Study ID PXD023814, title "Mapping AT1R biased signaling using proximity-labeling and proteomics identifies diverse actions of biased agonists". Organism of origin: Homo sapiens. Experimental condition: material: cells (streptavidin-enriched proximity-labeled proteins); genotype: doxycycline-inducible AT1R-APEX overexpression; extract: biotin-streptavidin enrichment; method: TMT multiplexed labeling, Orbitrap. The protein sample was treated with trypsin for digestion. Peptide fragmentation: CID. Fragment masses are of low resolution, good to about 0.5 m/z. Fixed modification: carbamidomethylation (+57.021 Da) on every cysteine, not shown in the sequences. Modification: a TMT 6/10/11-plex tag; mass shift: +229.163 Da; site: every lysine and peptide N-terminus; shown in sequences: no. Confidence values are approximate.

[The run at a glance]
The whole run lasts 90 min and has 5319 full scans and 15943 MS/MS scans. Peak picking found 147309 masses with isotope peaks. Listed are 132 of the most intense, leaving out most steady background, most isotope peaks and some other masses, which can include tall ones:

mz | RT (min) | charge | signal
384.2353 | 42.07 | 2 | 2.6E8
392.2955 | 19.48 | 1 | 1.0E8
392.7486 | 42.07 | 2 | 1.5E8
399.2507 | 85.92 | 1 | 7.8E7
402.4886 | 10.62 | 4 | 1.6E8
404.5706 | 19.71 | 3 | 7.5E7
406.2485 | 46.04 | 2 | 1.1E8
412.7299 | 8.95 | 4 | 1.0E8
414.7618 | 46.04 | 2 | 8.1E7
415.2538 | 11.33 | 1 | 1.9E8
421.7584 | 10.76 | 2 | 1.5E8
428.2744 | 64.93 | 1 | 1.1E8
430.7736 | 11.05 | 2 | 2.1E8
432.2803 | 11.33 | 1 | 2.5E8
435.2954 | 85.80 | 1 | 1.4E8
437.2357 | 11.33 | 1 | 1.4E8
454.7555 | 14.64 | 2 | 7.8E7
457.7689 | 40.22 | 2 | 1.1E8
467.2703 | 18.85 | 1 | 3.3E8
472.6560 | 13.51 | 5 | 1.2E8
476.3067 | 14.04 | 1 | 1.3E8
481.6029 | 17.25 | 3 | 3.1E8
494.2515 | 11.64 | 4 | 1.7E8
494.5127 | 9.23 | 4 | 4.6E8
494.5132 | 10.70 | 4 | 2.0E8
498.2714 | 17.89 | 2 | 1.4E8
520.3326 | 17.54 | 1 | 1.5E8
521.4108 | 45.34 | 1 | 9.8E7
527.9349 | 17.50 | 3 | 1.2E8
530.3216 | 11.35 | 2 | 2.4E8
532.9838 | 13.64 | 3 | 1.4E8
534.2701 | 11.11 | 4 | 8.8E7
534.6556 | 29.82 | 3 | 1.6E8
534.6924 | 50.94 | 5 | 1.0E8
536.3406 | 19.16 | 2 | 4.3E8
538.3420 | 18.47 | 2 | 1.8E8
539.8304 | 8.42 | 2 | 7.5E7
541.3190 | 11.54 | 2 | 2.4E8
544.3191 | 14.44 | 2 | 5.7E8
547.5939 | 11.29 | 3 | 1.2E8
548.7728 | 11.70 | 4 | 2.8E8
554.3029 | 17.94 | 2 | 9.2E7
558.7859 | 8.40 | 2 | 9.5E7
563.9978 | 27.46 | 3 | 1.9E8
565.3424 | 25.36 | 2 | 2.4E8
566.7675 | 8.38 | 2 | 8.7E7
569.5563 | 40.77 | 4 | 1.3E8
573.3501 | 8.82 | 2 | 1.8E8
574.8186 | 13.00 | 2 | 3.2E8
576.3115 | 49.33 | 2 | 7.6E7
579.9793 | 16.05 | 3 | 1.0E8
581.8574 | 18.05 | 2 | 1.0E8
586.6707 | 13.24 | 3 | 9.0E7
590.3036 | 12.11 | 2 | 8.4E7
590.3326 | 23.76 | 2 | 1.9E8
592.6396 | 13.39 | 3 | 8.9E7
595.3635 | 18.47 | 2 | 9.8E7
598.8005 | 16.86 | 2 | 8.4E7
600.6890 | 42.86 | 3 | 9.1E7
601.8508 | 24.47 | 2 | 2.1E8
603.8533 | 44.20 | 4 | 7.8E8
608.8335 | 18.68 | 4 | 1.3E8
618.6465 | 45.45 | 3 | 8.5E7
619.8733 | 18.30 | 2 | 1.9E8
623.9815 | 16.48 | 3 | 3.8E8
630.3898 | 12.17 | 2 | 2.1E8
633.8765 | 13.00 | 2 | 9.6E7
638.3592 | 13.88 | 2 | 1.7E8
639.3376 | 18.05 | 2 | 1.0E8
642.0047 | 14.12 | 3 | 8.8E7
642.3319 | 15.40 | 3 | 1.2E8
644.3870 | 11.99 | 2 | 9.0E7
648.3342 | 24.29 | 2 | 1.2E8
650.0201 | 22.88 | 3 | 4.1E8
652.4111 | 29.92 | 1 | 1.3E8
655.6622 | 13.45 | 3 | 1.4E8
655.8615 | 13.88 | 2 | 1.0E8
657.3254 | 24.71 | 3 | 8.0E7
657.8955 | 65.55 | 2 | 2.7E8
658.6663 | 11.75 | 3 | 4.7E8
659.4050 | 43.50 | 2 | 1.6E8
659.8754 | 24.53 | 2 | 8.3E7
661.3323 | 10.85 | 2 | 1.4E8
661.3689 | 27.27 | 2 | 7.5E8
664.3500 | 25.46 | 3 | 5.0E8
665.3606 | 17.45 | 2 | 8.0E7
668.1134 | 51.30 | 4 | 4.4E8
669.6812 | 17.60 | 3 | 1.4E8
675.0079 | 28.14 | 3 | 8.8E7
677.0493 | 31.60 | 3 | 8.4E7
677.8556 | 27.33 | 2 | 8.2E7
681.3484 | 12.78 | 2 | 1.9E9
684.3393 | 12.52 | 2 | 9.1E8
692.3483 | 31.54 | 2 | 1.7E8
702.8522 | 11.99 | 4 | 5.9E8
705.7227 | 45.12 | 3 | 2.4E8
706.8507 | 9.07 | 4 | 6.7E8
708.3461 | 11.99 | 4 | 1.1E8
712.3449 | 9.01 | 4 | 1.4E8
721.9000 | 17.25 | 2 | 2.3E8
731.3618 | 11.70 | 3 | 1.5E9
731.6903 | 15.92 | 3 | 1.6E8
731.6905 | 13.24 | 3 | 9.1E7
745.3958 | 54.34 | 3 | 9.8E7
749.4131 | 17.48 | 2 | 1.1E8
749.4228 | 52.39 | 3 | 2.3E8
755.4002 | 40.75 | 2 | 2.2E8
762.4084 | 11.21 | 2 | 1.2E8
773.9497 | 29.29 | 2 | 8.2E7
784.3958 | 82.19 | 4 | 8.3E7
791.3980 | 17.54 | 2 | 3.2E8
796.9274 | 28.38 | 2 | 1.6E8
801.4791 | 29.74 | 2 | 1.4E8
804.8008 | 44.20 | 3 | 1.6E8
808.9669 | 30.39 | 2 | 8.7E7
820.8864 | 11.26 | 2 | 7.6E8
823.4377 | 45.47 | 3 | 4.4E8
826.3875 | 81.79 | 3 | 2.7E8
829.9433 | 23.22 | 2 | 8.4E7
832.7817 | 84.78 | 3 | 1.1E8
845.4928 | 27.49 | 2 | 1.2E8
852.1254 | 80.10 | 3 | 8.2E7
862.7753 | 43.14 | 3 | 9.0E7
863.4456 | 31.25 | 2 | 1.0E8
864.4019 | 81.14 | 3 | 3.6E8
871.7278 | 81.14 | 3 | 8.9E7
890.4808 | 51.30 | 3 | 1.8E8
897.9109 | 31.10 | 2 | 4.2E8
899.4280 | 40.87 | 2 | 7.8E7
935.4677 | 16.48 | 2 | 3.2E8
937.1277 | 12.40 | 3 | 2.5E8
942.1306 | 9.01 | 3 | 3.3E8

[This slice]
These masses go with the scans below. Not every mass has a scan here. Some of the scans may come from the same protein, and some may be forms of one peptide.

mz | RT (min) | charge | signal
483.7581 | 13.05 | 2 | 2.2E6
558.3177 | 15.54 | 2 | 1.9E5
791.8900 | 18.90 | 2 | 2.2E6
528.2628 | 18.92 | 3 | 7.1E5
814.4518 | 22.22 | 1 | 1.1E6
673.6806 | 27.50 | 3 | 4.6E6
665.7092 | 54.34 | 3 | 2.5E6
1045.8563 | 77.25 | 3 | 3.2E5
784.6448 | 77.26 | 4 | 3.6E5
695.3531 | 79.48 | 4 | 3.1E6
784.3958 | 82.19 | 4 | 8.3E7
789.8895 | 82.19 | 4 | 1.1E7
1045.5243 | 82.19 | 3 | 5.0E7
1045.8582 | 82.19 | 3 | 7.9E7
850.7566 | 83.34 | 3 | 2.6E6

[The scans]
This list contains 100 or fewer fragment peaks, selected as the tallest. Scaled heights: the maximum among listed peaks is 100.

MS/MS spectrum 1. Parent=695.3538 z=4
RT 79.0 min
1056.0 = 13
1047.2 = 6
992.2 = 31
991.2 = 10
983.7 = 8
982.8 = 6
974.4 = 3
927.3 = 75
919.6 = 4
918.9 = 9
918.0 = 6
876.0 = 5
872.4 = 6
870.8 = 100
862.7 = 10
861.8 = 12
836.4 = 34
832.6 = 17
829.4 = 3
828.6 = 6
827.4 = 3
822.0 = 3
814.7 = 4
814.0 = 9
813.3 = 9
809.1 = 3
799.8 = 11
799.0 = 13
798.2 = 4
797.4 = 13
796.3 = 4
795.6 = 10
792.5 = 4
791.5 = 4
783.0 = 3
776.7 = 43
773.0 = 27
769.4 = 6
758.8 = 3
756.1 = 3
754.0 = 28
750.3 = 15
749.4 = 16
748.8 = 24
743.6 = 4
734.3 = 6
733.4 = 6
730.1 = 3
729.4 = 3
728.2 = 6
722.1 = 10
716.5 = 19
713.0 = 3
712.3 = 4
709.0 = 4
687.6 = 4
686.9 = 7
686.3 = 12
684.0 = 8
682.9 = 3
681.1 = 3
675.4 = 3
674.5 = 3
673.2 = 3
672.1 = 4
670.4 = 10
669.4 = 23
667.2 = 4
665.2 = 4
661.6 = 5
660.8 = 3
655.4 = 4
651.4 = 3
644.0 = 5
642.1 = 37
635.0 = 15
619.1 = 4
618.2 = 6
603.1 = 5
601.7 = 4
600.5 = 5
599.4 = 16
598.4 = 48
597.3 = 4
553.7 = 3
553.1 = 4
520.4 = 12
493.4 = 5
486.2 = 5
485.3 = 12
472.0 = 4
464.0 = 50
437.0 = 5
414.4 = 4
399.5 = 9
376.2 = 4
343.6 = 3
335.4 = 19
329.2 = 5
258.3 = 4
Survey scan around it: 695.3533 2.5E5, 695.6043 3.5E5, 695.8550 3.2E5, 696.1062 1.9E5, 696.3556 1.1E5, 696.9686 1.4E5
What it could be:
1. IAAIAQELNELDYYDSHNVNTR, probability 99%
Protein: Alpha-actinin-4 (ACTN4, O43707)
Peak identities: 335.4 b5++, 485.3 b3+, 486.2 b3+ isotope, 520.4 b8++, 598.4 b4+, 599.4 b4+ isotope, 635.0 y10++, 642.1 b10++, 669.4 b5+, 670.4 b5+ isotope, 748.8 y12++, 797.4 b6+, 813.3 y13++, 827.4 y7+, 870.8 y14++, 918.9 b14++, 927.3 y15++, 991.2 y16++, 1056.0 y17++

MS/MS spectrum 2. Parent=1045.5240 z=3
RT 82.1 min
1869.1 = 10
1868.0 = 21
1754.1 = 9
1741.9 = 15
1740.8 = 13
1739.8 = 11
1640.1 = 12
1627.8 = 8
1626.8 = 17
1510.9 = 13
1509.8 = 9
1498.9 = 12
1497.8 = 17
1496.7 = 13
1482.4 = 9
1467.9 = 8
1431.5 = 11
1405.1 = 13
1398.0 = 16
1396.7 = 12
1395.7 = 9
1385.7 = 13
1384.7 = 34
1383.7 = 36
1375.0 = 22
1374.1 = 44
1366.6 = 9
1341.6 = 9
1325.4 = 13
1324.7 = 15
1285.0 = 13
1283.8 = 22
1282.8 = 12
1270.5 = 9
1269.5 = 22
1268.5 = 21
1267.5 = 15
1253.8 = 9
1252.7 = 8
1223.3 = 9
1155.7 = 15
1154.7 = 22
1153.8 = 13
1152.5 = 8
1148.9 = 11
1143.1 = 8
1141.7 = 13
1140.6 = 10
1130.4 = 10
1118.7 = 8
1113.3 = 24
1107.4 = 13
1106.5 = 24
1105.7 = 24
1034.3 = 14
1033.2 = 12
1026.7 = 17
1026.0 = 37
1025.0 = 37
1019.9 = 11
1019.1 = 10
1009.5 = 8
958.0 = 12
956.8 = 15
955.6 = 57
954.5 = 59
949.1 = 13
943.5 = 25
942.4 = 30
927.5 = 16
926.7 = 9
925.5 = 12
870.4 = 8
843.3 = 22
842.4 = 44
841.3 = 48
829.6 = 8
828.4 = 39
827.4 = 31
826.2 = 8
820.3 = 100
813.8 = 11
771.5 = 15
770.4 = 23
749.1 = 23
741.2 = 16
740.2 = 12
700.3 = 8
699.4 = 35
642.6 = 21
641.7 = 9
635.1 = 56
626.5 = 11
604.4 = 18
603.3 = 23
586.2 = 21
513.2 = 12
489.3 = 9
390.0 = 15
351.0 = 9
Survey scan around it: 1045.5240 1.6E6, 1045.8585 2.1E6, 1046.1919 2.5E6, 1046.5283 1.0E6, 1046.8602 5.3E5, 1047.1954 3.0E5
Compared with scan 1, the neutral mass is about 356.16 Da heavier. Shared peaks include scan 1's y7+, y10++, y12++ and y14++. Moved by the same mass, divided by the ion's charge: that scan's b3+ to 841.3 (b6+ here), b4+ to 954.5 (b7+ here), b6+ to 1153.8 (b9+ here), b10++ to 820.3 (b13++ here).
What it could be:
1. VEQIAAIAQELNELDYYDSHNVNTR, probability 99%
Protein: Alpha-actinin-4 (ACTN4, O43707)
Peak identities: 390.0 y3+, 489.3 y4+, 586.2 b3+ or y5-NH3+, 603.3 y5+, 635.1 y10++, 699.4 b4+, 700.3 b4+ isotope, 749.1 y12++, 770.4 b5+, 771.5 b5+ isotope, 813.8 y13++, 820.3 b13++, 827.4 y7+, 841.3 b6+, 870.4 y14++, 942.4 y8+, 954.5 b7+, 1105.7 y9+, 1153.8 b9+, 1154.7 b18++, 1268.5 y10+, 1282.8 b10+, 1366.6 y11-NH3+, 1383.7 y11+, 1384.7 y11+ isotope, 1395.7 b11+, 1496.7 y12+, 1509.8 b12+, 1739.8 y14+, 1740.8 y14+ isotope

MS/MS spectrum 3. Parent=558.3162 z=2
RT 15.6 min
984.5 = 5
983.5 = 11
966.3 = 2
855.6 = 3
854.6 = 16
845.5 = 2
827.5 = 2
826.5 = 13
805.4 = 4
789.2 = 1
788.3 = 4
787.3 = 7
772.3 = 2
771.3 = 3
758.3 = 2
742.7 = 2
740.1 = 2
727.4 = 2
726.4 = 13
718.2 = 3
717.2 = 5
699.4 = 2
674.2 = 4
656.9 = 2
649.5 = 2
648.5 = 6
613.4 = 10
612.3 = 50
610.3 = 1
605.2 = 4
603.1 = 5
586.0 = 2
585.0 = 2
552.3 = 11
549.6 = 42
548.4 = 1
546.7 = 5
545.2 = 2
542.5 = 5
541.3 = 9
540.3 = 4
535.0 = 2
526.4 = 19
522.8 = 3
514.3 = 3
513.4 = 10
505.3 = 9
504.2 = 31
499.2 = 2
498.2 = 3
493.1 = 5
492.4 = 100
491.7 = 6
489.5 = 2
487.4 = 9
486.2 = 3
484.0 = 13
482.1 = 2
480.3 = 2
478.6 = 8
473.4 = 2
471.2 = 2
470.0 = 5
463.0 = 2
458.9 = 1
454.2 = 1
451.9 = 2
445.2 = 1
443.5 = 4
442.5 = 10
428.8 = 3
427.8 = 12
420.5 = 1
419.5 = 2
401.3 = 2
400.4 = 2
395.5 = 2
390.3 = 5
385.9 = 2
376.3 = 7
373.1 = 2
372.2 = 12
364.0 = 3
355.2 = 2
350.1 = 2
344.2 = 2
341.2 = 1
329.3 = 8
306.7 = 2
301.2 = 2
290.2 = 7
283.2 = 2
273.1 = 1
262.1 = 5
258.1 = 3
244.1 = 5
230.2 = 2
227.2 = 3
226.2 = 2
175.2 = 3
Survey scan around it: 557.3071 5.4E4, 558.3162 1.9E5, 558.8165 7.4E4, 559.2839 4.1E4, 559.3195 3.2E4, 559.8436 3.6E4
What it could be:
1. VLAVNQEN, probability 99%
Protein: Alpha-actinin-4 (ACTN4, O43707) (or a close relative)
Peak identities: 244.1 y2-H2O+, 262.1 y2+, 329.3 b1+, 372.2 y3-H2O+, 390.3 y3+, 442.5 b2+, 443.5 b2+ isotope, 486.2 y4-H2O+, 504.2 y4+, 505.3 y4+ isotope, 513.4 b3+, 514.3 b3+ isotope, 549.6 precursor-H2O++, 612.3 b4+, 613.4 b4+ isotope, 674.2 y6+, 726.4 b5+, 727.4 b5+ isotope, 787.3 y7+, 788.3 y7+ isotope, 826.5 a6+, 854.6 b6+, 855.6 b6+ isotope, 983.5 b7+, 984.5 b7+ isotope

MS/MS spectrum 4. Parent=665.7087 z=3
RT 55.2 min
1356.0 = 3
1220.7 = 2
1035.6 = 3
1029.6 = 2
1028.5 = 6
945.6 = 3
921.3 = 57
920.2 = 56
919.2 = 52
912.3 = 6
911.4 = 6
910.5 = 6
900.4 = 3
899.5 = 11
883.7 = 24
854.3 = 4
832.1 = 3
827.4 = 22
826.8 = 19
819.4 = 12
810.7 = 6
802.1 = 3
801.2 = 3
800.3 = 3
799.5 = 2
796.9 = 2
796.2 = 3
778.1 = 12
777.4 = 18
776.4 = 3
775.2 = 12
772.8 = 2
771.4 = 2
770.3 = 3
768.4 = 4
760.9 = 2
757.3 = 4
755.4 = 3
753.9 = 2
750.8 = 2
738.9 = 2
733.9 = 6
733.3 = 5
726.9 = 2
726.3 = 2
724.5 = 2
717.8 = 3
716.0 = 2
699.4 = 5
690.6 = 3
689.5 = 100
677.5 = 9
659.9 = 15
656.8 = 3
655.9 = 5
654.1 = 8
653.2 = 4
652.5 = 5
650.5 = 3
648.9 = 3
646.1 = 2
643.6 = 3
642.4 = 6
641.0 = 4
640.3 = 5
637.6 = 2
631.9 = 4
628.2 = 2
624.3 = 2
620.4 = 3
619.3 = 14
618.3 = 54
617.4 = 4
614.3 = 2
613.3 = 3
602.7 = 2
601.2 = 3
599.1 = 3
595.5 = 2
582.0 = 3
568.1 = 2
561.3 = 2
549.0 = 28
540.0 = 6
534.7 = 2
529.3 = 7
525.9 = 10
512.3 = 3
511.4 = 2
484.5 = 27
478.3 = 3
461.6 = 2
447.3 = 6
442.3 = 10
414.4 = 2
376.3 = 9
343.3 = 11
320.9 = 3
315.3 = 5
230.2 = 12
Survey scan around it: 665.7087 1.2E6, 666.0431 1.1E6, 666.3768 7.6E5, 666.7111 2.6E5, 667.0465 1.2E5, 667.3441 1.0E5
What it could be: none found

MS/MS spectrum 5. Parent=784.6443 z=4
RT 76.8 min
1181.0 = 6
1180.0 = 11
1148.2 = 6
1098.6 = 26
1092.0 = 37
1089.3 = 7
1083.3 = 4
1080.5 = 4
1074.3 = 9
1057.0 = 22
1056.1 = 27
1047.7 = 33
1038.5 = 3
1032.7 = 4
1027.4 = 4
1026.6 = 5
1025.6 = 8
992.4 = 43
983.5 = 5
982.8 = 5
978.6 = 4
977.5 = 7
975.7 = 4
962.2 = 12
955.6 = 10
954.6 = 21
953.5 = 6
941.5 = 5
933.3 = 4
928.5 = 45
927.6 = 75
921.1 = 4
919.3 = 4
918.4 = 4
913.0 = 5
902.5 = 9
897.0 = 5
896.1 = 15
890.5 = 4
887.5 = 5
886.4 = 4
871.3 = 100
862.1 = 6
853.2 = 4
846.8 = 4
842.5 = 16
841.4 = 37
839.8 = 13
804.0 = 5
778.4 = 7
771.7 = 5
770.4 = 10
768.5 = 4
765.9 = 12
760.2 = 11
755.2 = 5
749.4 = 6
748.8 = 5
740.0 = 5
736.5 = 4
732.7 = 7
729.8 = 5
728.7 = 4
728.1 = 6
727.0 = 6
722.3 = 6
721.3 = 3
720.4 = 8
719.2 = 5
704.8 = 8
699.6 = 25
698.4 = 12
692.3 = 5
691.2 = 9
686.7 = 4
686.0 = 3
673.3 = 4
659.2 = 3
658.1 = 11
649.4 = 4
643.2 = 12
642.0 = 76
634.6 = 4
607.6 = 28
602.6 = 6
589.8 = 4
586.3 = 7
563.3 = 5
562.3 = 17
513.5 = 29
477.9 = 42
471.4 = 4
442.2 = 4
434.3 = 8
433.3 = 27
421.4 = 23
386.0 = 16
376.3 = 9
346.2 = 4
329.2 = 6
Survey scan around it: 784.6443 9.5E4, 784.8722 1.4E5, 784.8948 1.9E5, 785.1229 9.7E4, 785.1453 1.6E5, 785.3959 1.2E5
Relative to scan 2, this peptide measures about 1.00 Da heavier. Recurring here: that scan's b4+, b5+, b6+ and b7+.
What it could be:
1. VEQIAAIAQELN(+0.98)ELDYYDSHNVNTR, probability 65%
2. VEQIAAIAQELNELDYYDSHNVNTR selected as M+1, probability 20%
Protein: Alpha-actinin-4 (ACTN4, O43707)
Peak identities for the leading candidate: 329.2 b1+, 386.0 b5++, 421.4 b6++, 477.9 b7++, 513.5 b8++, 642.0 b10++, 699.6 b4+, 765.9 y19+++, 770.4 b5+, 841.4 b6+, 842.5 b6+ isotope, 871.3 y14++, 927.6 y15++, 954.6 b7+, 955.6 b7+ isotope, 992.4 y16++, 1025.6 b8+, 1026.6 b8+ isotope, 1056.1 y17++

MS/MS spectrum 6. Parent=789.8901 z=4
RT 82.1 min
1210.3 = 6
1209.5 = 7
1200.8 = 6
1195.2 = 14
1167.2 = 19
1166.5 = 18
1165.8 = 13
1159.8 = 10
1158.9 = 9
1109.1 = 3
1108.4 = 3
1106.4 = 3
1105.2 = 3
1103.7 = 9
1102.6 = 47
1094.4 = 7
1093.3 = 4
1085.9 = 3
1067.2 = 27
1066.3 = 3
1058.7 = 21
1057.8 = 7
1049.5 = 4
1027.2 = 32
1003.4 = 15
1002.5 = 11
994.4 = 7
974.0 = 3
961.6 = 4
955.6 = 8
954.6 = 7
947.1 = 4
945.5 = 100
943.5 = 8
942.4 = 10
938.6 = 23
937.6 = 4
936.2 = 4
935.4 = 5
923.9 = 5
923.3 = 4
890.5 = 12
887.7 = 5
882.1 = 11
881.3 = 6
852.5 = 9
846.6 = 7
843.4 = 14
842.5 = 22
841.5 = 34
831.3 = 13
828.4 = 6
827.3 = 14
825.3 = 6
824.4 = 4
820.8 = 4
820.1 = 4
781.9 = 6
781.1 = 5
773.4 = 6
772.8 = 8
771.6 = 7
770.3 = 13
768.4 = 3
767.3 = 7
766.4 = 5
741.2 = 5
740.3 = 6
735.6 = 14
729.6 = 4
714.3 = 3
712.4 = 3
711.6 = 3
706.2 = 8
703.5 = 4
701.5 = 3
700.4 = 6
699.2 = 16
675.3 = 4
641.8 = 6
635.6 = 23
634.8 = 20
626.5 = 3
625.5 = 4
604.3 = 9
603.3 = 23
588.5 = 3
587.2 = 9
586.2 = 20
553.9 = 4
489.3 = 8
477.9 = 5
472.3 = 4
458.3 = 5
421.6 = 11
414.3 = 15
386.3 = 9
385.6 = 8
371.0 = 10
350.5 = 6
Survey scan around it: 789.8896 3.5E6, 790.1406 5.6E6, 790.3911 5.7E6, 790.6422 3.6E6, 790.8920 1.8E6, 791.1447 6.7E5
Against scan 2, this peptide measures about 21.98 Da heavier. The peaks in common include scan 2's b5+, b6+, b7+, y4+, y5+, y7+, y8+ and y10++. Moved by the same mass, divided by the ion's charge: that scan's b13++ to 831.3, b18++ to 1165.8, y14++ to 881.3.
What it could be:
1. VEQIAAIAQELNELDYYDSHNVNTR, carrying a sodium ion in place of a proton (+21.982 Da) at an undetermined site, probability 90%
Protein: Alpha-actinin-4 (ACTN4, O43707)
Peak identities: 414.3 y7++, 458.3 b2+, 489.3 y4+, 586.2 b3+, 587.2 b3+ isotope, 603.3 y5+, 604.3 y5+ isotope, 634.8 y10++, 699.2 b4+, 700.4 b4+ isotope, 740.3 y6+, 770.3 b5+, 827.3 y7+, 828.4 y7+ isotope, 831.3 b13++, 841.5 b6+, 842.5 b6+ isotope, 881.3 y14++, 942.4 y8+, 945.5 b15++, 954.6 b7+, 1002.5 y16++, 1158.9 y19++, 1165.8 b18++

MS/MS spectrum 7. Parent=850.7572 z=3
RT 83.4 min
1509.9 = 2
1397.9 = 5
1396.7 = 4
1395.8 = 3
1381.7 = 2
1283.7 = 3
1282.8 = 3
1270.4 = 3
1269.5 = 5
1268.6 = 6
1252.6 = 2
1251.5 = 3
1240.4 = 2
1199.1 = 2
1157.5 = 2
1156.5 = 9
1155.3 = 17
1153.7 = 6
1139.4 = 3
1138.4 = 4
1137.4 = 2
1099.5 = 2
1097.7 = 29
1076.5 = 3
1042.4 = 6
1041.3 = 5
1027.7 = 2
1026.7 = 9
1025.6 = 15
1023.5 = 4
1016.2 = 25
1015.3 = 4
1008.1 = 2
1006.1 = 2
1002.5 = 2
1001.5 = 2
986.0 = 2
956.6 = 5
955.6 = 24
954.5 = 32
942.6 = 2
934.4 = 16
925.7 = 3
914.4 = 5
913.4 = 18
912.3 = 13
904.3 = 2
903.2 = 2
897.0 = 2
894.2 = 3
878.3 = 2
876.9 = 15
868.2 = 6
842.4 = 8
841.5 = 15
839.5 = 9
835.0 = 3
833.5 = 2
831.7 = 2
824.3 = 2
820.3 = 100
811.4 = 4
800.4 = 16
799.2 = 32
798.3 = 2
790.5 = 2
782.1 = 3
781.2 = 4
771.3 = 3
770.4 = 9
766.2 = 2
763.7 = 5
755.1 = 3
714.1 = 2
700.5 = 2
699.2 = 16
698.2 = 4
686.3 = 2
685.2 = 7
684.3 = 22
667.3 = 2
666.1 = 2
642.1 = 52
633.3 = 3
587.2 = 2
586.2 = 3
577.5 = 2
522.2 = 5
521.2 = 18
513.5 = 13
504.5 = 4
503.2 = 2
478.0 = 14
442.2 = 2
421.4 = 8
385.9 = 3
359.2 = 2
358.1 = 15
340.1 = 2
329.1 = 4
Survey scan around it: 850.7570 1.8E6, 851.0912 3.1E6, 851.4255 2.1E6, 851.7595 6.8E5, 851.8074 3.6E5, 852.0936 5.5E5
Compared with scan 2, this peptide measures about 584.30 Da lighter. Shared peaks include that scan's b5+, b6+, b7+, b9+, b10+, b11+ and b13++. Shifted by that mass: that scan's y8+ to 358.1 (y3+ here), y9+ to 521.2 (y4+ here), y10+ to 684.3 (y5+ here), y11+ to 799.2 (y6+ here), y12+ to 912.3 (y7+ here).
What it could be:
1. VEQIAAIAQELNELDYYDSH, probability 99%
Protein: Alpha-actinin-4 (ACTN4, O43707)
Peak identities: 329.1 b1+, 358.1 y3+, 359.2 y3+ isotope, 421.4 b6++, 478.0 b7++, 503.2 y4-H2O+, 513.5 b8++, 521.2 y4+, 522.2 y4+ isotope, 586.2 b3+, 587.2 b3+ isotope, 642.1 b10++, 684.3 y5+, 685.2 y5+ isotope, 699.2 y11++ or b4+, 770.4 b5+, 771.3 b5+ isotope, 781.2 y6-H2O+, 799.2 y6+, 820.3 b13++, 841.5 b6+, 842.4 b6+ isotope, 876.9 b14++, 912.3 y7+, 934.4 b15++, 954.5 b7+, 955.6 b7+ isotope, 1025.6 b8+, 1026.7 b8+ isotope, 1041.3 y8+, 1137.4 y9-H2O+, 1138.4 y9-NH3+, 1139.4 y9-NH3+ isotope, 1153.7 b9+, 1155.3 y9+, 1156.5 y9+ isotope, 1268.6 y10+, 1269.5 y10+ isotope, 1282.8 b10+, 1395.8 b11+

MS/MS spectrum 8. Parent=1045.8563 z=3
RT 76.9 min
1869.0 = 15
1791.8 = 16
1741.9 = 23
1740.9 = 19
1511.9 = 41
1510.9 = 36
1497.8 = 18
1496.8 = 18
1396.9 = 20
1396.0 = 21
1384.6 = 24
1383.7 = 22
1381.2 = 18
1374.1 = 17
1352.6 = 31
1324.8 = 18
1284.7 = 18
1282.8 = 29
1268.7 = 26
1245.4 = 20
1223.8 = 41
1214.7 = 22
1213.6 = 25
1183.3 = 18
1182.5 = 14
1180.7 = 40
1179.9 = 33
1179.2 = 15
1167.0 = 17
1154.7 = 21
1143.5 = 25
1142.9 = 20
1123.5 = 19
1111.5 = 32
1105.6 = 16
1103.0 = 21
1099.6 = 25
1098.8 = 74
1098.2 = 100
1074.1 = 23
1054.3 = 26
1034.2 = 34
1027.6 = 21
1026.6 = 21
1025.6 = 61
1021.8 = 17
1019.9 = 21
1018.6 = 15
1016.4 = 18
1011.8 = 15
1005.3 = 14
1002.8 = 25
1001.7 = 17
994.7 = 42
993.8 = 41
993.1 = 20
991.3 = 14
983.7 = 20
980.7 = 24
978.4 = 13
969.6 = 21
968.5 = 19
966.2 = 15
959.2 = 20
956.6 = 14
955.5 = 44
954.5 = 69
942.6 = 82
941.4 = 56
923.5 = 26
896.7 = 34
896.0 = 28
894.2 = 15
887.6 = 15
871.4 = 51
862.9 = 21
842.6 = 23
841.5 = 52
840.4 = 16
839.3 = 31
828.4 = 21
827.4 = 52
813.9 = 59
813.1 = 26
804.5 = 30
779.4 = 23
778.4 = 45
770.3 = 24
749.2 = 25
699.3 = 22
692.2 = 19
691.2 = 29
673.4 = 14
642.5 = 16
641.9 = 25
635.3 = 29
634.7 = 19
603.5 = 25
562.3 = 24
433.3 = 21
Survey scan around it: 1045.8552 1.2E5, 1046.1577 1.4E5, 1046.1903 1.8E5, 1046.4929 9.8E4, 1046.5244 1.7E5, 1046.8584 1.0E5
What it could be:
1. VEQIAAIAQELNELDYYDSHNVNTR selected as M+1, probability 50%
2. VEQIAAIAQELN(+0.98)ELDYYDSHNVNTR, probability 35%
Protein: Alpha-actinin-4 (ACTN4, O43707)
Peak identities for the leading candidate: 603.5 y5+, 699.3 b4+, 749.2 y12++, 804.5 y13-H2O++, 827.4 y7+, 828.4 y7+ isotope, 841.5 b6+, 842.6 b6+ isotope, 942.6 y8+, 954.5 b7+, 955.5 b7+ isotope, 991.3 y16++, 1025.6 b8+, 1026.6 b8+ isotope, 1105.6 y9+, 1154.7 b18++, 1183.3 y20++, 1268.7 y10+, 1282.8 b10+, 1383.7 y11+

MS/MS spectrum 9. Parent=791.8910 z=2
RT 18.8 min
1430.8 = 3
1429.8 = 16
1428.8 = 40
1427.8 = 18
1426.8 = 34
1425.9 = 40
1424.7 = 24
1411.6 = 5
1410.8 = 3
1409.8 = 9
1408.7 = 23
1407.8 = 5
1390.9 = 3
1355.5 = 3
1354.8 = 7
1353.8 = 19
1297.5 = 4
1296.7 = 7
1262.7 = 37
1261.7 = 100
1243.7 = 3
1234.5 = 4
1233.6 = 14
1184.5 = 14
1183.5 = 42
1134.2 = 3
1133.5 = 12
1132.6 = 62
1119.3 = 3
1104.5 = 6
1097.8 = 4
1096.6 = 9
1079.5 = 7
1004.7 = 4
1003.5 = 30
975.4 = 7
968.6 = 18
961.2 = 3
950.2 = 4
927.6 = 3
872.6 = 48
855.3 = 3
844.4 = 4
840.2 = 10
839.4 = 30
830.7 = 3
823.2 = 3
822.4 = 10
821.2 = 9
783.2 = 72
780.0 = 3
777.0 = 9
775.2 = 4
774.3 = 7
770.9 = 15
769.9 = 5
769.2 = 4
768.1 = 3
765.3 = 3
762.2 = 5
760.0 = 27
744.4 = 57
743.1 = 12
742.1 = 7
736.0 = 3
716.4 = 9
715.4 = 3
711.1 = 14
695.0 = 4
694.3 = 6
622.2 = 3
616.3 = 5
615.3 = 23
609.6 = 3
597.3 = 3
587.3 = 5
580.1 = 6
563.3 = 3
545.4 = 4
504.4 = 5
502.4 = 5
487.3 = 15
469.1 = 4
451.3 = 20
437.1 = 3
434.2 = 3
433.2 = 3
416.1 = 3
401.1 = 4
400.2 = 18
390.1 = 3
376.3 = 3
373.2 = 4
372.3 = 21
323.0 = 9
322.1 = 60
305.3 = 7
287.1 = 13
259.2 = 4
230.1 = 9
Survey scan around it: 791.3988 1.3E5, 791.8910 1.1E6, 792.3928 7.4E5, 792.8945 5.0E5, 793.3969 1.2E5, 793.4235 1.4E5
What it could be:
1. GISQEQMQ(+0.98)EFR, probability 99%
Protein: Alpha-actinin-4 (ACTN4, O43707)
Peak identities: 259.2 a1+, 287.1 b1+, 322.1 y2+, 372.3 a2+, 400.2 b2+, 401.1 b2+ isotope, 433.2 y3-H2O+, 434.2 y3-NH3+, 451.3 y3+, 487.3 b3+, 563.3 y4-NH3+, 597.3 b4-H2O+, 615.3 b4+, 616.3 b4+ isotope, 694.3 y5-NH3+, 744.4 b5+, 783.2 precursor-H2O++, 822.4 y6-NH3+, 823.2 y6-NH3+ isotope, 839.4 y6+, 840.2 y6+ isotope, 872.6 b6+, 1003.5 b7+, 1004.7 b7+ isotope, 1079.5 y8-NH3+, 1096.6 y8+, 1097.8 y8+ isotope, 1104.5 a8+, 1132.6 b8+, 1133.5 b8+ isotope, 1183.5 y9+, 1184.5 y9+ isotope, 1233.6 a9+, 1243.7 b9-H2O+, 1261.7 b9+, 1262.7 b9+ isotope, 1296.7 y10+, 1297.5 y10+ isotope, 1408.7 b10+, 1409.8 b10+ isotope

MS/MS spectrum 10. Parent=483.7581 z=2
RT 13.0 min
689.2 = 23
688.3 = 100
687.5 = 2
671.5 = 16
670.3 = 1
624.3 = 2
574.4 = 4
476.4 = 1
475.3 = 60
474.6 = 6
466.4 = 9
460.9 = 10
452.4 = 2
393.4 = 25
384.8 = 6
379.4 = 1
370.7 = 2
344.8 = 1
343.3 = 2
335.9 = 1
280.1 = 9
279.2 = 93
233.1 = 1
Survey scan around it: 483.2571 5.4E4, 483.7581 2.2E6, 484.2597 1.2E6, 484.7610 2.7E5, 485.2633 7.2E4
What it could be:
1. LSGSNPY, probability 90%
Protein: Alpha-actinin-4 (ACTN4, O43707)
Peak identities: 279.2 y2+, 343.3 b1+, 393.4 y3+, 474.6 precursor-H2O++, 574.4 b4+, 624.3 y6+, 671.5 b5-NH3+, 688.3 b5+, 689.2 b5+ isotope

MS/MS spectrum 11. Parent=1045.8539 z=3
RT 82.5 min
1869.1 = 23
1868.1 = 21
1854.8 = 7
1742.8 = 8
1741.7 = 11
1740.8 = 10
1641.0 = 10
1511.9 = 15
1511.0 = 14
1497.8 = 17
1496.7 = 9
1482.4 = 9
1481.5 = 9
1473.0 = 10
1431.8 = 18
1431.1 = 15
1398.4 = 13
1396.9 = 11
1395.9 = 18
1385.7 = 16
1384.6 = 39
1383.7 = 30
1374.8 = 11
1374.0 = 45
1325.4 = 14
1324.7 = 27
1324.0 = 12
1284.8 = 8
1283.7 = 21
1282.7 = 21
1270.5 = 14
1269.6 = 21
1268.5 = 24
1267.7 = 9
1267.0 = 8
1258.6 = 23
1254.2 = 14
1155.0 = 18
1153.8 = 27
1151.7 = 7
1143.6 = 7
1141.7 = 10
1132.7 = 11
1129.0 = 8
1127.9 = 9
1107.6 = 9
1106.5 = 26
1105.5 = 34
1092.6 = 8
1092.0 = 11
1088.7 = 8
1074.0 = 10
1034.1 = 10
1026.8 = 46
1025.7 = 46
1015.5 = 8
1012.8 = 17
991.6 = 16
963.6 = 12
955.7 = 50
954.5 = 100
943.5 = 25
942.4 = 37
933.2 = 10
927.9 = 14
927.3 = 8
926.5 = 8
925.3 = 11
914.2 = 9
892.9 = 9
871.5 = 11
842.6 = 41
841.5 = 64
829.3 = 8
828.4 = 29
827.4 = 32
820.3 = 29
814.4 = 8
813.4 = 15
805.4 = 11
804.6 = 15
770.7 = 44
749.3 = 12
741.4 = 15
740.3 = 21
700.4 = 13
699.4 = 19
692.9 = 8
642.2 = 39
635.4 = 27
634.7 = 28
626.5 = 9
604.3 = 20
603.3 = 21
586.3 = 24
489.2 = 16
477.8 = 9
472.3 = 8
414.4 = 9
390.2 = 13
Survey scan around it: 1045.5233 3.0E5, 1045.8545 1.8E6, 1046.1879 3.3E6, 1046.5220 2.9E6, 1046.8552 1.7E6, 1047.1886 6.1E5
Against scan 2, this peptide measures about 0.99 Da heavier. The peaks in common include scan 2's y5+, y7+, y8+, y9+, y10+, y11+, y12+ and y12++.
What it could be:
1. VEQIAAIAQELN(+0.98)ELDYYDSHNVNTR, probability 85%
2. VEQIAAIAQELNELDYYDSHN(+0.98)VNTR, probability 10%
Protein: Alpha-actinin-4 (ACTN4, O43707)
Peak identities for the leading candidate: 390.2 y3+, 414.4 y7++, 489.2 y4+, 586.3 b3+, 603.3 y5+, 699.4 b4+, 749.3 y12++, 827.4 y7+, 841.5 b6+, 842.6 b6+ isotope, 927.9 y15++, 942.4 y8+, 943.5 y8+ isotope, 954.5 b7+, 955.7 b7+ isotope, 1025.7 b8+, 1088.7 b17-H2O++, 1092.0 y18++, 1105.5 y9+, 1106.5 y9+ isotope, 1153.8 b9+, 1155.0 b9+ isotope, 1268.5 y10+, 1269.6 y10+ isotope, 1282.7 b10+, 1283.7 b10+ isotope, 1374.0 b22++, 1383.7 y11+, 1395.9 b11+, 1396.9 b11+ isotope, 1481.5 b24++, 1496.7 y12+, 1740.8 y14+, 1741.7 y14+ isotope, 1868.1 b15+, 1869.1 b15+ isotope

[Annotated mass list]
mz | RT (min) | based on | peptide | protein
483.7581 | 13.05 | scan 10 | LSGSNPY | ACTN4
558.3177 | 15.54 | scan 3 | VLAVNQEN | ACTN4 (or a close relative)
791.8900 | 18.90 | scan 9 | GISQEQMQ(+0.98)EFR | ACTN4
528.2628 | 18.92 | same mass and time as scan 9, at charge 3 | GISQEQMQ(+0.98)EFR | ACTN4
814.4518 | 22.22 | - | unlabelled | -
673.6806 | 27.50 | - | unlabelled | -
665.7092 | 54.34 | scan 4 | unlabelled | -
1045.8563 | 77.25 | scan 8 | VEQIAAIAQELNELDYYDSHNVNTR selected as M+1 (modification uncertain) | ACTN4
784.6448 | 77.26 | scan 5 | VEQIAAIAQELN(+0.98)ELDYYDSHNVNTR (uncertain) | ACTN4
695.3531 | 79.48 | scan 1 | IAAIAQELNELDYYDSHNVNTR | ACTN4
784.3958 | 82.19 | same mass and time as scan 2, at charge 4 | VEQIAAIAQELNELDYYDSHNVNTR | ACTN4
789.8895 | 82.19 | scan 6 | VEQIAAIAQELNELDYYDSHNVNTR and a sodium ion in place of a proton (+21.982 Da), position not fixed by the fragments | ACTN4
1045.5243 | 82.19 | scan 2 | VEQIAAIAQELNELDYYDSHNVNTR | ACTN4
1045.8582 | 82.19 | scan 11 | VEQIAAIAQELN(+0.98)ELDYYDSHNVNTR (site uncertain) | ACTN4
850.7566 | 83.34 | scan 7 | VEQIAAIAQELNELDYYDSH | ACTN4

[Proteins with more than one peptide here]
- Scans 1, 2, 3, 5, 6, 7, 8, 9, 10 and 11: 6 peptides of Alpha-actinin-4 (ACTN4, O43707). These scans cover residues 284-291, 470-494, 605-611 and 761-771 of its 911 residues. 1 of the peptides could also come from a close relative.